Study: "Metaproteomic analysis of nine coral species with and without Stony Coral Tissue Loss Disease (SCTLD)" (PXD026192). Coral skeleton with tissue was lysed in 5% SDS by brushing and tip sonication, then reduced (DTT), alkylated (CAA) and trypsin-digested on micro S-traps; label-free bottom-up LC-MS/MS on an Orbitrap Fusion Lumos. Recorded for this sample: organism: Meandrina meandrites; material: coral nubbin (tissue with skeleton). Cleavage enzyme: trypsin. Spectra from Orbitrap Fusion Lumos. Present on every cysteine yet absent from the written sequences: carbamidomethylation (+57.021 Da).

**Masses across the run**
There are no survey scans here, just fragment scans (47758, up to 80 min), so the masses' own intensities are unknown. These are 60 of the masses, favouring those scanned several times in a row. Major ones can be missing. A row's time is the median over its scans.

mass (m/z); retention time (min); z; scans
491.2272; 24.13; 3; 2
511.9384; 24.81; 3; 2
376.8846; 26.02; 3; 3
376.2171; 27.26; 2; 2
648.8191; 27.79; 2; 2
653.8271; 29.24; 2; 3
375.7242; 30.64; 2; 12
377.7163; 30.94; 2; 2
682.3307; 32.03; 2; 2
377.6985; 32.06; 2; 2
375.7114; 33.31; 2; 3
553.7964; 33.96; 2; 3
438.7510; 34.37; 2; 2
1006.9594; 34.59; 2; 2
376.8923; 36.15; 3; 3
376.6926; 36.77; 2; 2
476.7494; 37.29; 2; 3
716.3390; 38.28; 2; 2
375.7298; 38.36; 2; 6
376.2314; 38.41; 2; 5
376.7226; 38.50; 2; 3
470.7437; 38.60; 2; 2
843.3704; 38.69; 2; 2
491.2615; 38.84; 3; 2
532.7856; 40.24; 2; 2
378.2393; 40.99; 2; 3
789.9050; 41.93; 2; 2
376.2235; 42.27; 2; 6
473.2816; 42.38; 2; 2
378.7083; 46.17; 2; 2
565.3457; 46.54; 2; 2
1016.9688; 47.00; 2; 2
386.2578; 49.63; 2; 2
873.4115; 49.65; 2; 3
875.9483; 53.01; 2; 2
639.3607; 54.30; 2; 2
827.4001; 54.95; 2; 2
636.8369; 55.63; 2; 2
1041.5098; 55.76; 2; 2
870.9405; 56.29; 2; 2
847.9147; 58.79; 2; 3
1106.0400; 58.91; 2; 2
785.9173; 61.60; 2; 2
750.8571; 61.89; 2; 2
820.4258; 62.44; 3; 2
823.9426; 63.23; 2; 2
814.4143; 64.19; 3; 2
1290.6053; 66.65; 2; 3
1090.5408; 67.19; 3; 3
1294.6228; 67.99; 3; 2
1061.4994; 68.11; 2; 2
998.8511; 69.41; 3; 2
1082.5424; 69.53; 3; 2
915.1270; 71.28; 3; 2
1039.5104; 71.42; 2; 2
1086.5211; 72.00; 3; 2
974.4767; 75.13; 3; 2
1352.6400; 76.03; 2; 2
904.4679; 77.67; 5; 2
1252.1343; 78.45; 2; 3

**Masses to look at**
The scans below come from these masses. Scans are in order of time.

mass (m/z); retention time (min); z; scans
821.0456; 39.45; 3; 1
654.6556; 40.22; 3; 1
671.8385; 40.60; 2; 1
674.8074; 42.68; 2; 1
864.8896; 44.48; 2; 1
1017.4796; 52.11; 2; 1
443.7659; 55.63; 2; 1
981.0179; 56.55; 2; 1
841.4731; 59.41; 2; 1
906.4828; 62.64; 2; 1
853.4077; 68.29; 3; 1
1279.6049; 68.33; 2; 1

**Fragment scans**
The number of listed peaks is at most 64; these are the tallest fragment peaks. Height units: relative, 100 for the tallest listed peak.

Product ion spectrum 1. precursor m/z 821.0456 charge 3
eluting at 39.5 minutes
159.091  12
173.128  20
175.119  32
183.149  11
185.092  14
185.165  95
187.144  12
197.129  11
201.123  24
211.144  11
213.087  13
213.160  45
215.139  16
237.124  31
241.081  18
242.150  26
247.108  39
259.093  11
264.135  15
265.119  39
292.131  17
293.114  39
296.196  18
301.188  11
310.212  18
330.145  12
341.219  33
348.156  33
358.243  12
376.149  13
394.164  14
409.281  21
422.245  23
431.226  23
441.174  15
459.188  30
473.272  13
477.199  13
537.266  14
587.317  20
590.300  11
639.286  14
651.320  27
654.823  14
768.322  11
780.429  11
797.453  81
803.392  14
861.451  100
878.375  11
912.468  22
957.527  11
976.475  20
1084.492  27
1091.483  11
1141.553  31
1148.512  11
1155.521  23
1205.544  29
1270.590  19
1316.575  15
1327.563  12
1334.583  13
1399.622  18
Candidates:
1. VLQYTTYEEEGGDDPLNDM(ox)KK, probability 0.99
Ions assigned: 422.25 y3, 537.27 y4, 651.32 y5, 861.45 y7, 431.23 y7^2, 976.48 y8, 1091.48 y9, 1148.51 y10, 1205.54 y11, 1334.58 y12, 878.38 y15^2, 213.16 b2, 341.22 b3, 358.24 y3-64, 473.27 y4-64, 797.45 y7-64, 1141.55 y11-64, 1270.59 y12-64, 1316.58 y12-18, 1399.62 y13-64, 587.32 b5-18, 185.17 a2

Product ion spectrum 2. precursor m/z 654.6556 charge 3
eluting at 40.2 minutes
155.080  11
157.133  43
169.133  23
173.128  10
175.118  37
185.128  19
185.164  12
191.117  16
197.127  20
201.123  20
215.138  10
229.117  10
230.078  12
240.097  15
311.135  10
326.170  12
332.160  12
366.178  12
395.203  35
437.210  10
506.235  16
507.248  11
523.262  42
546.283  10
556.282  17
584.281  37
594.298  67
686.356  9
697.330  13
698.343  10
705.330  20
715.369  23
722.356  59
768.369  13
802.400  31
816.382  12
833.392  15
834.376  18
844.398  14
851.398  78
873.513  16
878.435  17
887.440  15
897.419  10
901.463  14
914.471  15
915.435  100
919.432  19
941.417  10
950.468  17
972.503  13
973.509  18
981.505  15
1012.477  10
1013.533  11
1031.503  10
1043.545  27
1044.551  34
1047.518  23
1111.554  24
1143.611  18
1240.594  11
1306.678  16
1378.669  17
Candidates: unassigned

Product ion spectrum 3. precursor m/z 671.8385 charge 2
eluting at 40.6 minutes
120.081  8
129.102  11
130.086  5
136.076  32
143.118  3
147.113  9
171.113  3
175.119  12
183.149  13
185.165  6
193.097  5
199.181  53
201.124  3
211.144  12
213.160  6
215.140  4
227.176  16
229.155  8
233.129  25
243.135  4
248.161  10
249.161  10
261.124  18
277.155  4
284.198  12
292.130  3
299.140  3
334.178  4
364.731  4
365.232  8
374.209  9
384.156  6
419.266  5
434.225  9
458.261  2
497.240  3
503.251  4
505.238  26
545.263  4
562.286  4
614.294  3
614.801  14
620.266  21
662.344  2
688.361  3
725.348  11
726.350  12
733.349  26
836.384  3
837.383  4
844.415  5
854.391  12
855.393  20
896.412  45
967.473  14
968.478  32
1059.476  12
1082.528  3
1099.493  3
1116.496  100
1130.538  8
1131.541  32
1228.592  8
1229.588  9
Candidates:
1. LIGYYIDSNER, probability 0.99
Ions assigned: 175.12 y1, 505.24 y4, 620.27 y5, 733.35 y6, 896.41 y7, 1059.48 y8, 1116.50 y9, 1229.59 y10, 227.18 b2, 284.20 b3, 199.18 a2, 143.12 internal IG-28, 171.11 internal IG, 249.16 internal YI-28, 277.16 internal YI, 334.18 internal IGY, 384.16 internal GYY, 497.24 internal IGYY, 136.08 imm Y
Likely co-fragmented peptide: LPYIEYQGETK, 2+, precursor 670.84. Ions: 147.11 y1, 211.14 b2, 248.16 y2, 374.21 b3, 434.23 y4, 562.29 y5, 725.35 y6, 854.39 y7, 967.47 y8, 1130.54 y9

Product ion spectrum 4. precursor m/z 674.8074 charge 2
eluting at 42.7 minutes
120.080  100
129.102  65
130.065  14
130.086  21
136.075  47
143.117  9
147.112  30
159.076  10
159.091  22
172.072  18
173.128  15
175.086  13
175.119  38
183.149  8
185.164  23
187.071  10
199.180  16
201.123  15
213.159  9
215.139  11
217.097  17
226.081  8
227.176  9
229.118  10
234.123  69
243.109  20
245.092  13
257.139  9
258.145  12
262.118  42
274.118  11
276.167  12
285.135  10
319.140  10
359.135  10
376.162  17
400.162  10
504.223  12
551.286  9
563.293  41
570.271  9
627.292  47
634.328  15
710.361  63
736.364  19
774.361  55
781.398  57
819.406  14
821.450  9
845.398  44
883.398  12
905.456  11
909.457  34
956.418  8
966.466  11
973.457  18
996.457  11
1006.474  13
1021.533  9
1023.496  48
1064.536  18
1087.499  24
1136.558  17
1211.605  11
Candidates:
1. NFNQAFGFM(ox)TR, probability 0.99
Ions assigned: 175.12 y1, 276.17 y2, 570.27 y4, 627.29 y5, 774.36 y6, 845.40 y7, 973.46 y8, 1087.50 y9, 262.12 b2, 376.16 b3, 504.22 b4, 563.29 y5-64, 710.36 y6-64, 781.40 y7-64, 909.46 y8-64, 1023.50 y9-64, 245.09 b2-17, 359.14 b3-17, 234.12 a2, 120.08 imm F

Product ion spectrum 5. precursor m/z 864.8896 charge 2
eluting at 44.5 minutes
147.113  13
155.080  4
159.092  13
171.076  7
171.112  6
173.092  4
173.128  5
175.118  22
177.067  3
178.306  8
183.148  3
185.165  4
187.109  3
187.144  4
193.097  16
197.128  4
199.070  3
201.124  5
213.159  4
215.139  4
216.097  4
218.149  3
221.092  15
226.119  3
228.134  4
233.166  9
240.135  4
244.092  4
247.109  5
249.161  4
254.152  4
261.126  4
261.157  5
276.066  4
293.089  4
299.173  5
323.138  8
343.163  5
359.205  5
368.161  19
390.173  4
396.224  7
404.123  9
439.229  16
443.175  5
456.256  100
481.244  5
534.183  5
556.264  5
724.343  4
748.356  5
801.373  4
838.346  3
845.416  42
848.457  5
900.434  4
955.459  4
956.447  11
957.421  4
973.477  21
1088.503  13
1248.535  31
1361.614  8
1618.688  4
Candidates:
1. GYFICDQPYEPPSR, probability 0.99
Ions assigned: 175.12 y1, 359.21 y3, 456.26 y4, 748.36 y6, 845.42 y7, 973.48 y8, 1088.50 y9, 1248.54 y10, 1361.61 y11, 221.09 b2, 368.16 b3, 481.24 b4, 439.23 y4-17, 955.46 y8-18, 956.45 y8-17, 193.10 a2, 216.10 internal DQ-28, 226.12 internal QP, 244.09 internal DQ, 276.07 internal CD, 404.12 internal CDQ

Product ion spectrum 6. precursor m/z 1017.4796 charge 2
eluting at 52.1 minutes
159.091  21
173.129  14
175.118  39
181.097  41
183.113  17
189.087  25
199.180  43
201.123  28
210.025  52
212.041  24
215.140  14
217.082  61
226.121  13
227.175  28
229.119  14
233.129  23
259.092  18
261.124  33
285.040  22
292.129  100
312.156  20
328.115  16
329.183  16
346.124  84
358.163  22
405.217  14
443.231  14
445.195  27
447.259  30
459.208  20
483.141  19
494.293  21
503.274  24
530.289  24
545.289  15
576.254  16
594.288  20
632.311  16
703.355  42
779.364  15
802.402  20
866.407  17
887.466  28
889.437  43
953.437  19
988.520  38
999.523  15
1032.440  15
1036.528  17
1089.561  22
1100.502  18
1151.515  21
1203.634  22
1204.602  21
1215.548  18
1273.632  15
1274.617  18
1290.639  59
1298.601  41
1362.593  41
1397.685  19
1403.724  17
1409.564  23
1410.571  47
Candidates:
1. LLSEEVFDFSSGQM(ox)TQAK via the M+1 peak, probability 0.99
Ions assigned: 447.26 y4, 594.29 y5, 779.36 y7, 866.41 y8, 953.44 y9, 1100.50 y10, 1215.55 y11, 1362.59 y12, 227.18 b2, 201.12 y2-17, 329.18 y3-17, 530.29 y5-64, 802.40 y8-64, 889.44 y9-64, 1298.60 y12-64, 199.18 a2

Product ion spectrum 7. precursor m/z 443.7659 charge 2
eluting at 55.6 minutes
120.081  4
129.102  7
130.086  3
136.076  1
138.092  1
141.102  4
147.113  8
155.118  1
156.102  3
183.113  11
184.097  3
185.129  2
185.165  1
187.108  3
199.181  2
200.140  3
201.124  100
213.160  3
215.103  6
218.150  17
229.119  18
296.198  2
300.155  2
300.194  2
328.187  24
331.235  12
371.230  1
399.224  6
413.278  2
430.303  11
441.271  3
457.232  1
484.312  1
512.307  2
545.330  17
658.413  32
Candidates:
1. DLLDVLAK, probability 0.99
Ions assigned: 147.11 y1, 218.15 y2, 331.24 y3, 430.30 y4, 545.33 y5, 658.41 y6, 229.12 b2, 457.23 b4, 129.10 y1-18, 130.09 y1-17, 200.14 y2-18, 413.28 y4-17, 201.12 a2, 185.13 internal LA, 185.17 internal VL-28, 187.11 internal DV-28, 213.16 internal VL, 215.10 internal DV, 328.19 internal LDV, 399.22 internal DVLA, 441.27 internal LLDV

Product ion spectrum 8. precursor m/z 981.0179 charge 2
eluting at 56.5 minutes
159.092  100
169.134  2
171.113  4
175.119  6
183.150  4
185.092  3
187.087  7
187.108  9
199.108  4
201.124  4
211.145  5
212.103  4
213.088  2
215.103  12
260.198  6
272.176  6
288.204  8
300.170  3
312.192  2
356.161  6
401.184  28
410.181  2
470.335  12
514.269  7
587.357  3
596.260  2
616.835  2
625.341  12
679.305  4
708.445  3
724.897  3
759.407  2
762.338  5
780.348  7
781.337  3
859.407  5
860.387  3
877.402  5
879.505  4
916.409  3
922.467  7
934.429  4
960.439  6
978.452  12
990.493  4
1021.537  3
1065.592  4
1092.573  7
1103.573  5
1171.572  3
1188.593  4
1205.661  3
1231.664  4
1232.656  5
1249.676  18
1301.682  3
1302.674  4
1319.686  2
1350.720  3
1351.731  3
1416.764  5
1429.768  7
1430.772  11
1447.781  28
Candidates:
1. DVWLPTPSWGNHTPILK, probability 0.99
Ions assigned: 260.20 y2, 470.34 y4, 708.45 y6, 879.51 y8, 1065.59 y9, 1249.68 y11, 625.34 y11^2, 1350.72 y12, 1447.78 y13, 215.10 b2, 401.18 b3, 514.27 b4, 1231.66 y11-18, 1232.66 y11-17, 1429.77 y13-18, 187.11 a2, 171.11 internal PT-28, 183.15 internal LP-28, 185.09 internal PS, 199.11 internal PT, 211.15 internal LP, 272.18 internal WL-28, 300.17 internal WL, 312.19 internal LPT, 410.18 internal GNHT, 159.09 imm W, 1351.73 y12 iso1, 1430.77 y13-18 iso1

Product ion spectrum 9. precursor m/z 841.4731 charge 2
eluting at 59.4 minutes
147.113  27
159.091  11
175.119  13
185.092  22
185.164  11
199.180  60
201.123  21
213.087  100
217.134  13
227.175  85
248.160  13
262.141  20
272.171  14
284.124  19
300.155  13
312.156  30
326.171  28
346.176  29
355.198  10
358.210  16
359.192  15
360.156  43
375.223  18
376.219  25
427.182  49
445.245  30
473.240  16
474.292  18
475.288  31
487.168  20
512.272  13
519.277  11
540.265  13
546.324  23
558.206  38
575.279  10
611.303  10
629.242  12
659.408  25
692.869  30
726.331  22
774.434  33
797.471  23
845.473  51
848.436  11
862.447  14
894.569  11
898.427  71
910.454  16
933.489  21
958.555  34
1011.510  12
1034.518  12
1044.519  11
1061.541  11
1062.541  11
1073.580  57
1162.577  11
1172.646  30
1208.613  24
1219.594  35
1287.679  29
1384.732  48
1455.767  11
Candidates:
1. LLAPDVDLADLAVQTK, probability 0.99
Ions assigned: 147.11 y1, 248.16 y2, 376.22 y3, 475.29 y4, 546.32 y5, 659.41 y6, 774.43 y7, 845.47 y8, 958.56 y9, 1073.58 y10, 1172.65 y11, 1287.68 y12, 1384.73 y13, 692.87 y13^2, 1455.77 y14, 227.18 b2, 358.21 y3-18, 359.19 y3-17, 199.18 a2, 284.12 internal APD, 300.16 internal DLA, 312.16 internal PDV, 427.18 internal PDVD, 540.27 internal PDVDL, 611.30 internal PDVDLA

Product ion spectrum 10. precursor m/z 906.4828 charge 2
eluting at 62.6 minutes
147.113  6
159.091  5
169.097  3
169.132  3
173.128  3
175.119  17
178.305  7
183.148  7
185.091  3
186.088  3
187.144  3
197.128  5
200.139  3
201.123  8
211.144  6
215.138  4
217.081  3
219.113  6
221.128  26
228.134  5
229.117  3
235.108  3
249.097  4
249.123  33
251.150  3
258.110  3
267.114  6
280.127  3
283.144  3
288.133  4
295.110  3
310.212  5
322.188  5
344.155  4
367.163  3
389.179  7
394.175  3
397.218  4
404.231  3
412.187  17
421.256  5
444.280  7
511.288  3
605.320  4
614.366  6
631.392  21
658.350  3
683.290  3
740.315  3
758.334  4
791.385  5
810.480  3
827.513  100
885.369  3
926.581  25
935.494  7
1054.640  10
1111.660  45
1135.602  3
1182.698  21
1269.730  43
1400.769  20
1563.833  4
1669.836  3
Candidates: no confident match

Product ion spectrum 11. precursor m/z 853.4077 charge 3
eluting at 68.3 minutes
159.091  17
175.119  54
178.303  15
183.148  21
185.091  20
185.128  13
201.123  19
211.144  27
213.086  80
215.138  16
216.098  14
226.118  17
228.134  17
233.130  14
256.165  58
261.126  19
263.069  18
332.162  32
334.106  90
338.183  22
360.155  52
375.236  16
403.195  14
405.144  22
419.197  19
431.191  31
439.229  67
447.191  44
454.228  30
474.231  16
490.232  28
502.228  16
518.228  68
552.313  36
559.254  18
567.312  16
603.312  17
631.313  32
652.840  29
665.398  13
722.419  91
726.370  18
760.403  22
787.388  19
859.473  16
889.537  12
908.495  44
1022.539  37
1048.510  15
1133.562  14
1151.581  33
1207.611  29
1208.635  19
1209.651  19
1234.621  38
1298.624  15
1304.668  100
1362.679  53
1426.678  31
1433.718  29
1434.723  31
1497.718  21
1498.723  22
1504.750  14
Candidates:
1. ADM(ox)IAIPDFAAGAM(ox)ENWGLITYR, probability 0.99
Ions assigned: 175.12 y1, 338.18 y2, 439.23 y3, 552.31 y4, 665.40 y5, 722.42 y6, 908.50 y7, 1022.54 y8, 1151.58 y9, 1298.62 y10, 1426.68 y12, 1497.72 y13, 334.11 b3, 447.19 b4, 518.23 b5, 631.31 b6, 1133.56 y9-18, 1234.62 y10-64, 1362.68 y12-64, 1433.72 y13-64, 1504.75 y14-64, 454.23 b5-64, 567.31 b6-64, 419.20 a4, 490.23 a5, 603.31 a6, 332.16 internal M(ox)IA, 360.16 internal PDF, 405.14 internal GAM(ox)E, 431.19 internal PDFA, 502.23 internal PDFAA, 559.25 internal PDFAAG, 159.09 imm W, 1434.72 y13-64 iso1, 1498.72 y13 iso1

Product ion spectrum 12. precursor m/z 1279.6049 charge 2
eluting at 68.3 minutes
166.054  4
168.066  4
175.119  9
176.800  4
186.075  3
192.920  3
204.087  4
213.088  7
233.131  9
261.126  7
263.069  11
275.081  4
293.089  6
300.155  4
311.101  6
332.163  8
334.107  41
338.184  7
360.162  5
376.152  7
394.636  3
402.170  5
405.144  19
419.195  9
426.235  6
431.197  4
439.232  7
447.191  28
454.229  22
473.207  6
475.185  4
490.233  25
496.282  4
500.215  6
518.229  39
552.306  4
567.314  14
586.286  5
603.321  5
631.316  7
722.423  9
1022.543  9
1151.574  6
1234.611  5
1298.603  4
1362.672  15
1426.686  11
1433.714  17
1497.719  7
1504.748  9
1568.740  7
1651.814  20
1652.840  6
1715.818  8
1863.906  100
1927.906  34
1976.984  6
Same neutral mass as scan 11, in a different charge state and at about the same time. Recurring here: scan 11's y3, y4, y6, y8, y9, y10, y12 and y13.
Candidates:
1. ADM(ox)IAIPDFAAGAM(ox)ENWGLITYR, probability 0.99
Ions assigned: 175.12 y1, 338.18 y2, 439.23 y3, 552.31 y4, 722.42 y6, 1022.54 y8, 1151.57 y9, 1298.60 y10, 1426.69 y12, 1497.72 y13, 1568.74 y14, 1715.82 y15, 1927.91 y17, 334.11 b3, 447.19 b4, 518.23 b5, 631.32 b6, 1362.67 y12-64, 1433.71 y13-64, 1504.75 y14-64, 1651.81 y15-64, 1863.91 y17-64, 1976.98 y18-64, 454.23 b5-64, 500.22 b5-18, 567.31 b6-64, 419.20 a4, 490.23 a5, 603.32 a6, 332.16 internal M(ox)IA, 376.15 internal DM(ox)I, 405.14 internal GAM(ox)E

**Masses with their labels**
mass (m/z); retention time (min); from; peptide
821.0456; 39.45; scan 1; VLQYTTYEEEGGDDPLNDM(ox)KK
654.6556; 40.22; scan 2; unlabelled
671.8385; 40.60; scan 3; LIGYYIDSNER
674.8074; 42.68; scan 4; NFNQAFGFM(ox)TR
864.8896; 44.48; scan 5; GYFICDQPYEPPSR
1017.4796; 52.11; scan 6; LLSEEVFDFSSGQM(ox)TQAK via the M+1 peak
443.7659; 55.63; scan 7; DLLDVLAK
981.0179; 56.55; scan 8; DVWLPTPSWGNHTPILK
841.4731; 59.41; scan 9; LLAPDVDLADLAVQTK
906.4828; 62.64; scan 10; unlabelled
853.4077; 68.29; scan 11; ADM(ox)IAIPDFAAGAM(ox)ENWGLITYR
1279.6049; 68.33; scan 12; ADM(ox)IAIPDFAAGAM(ox)ENWGLITYR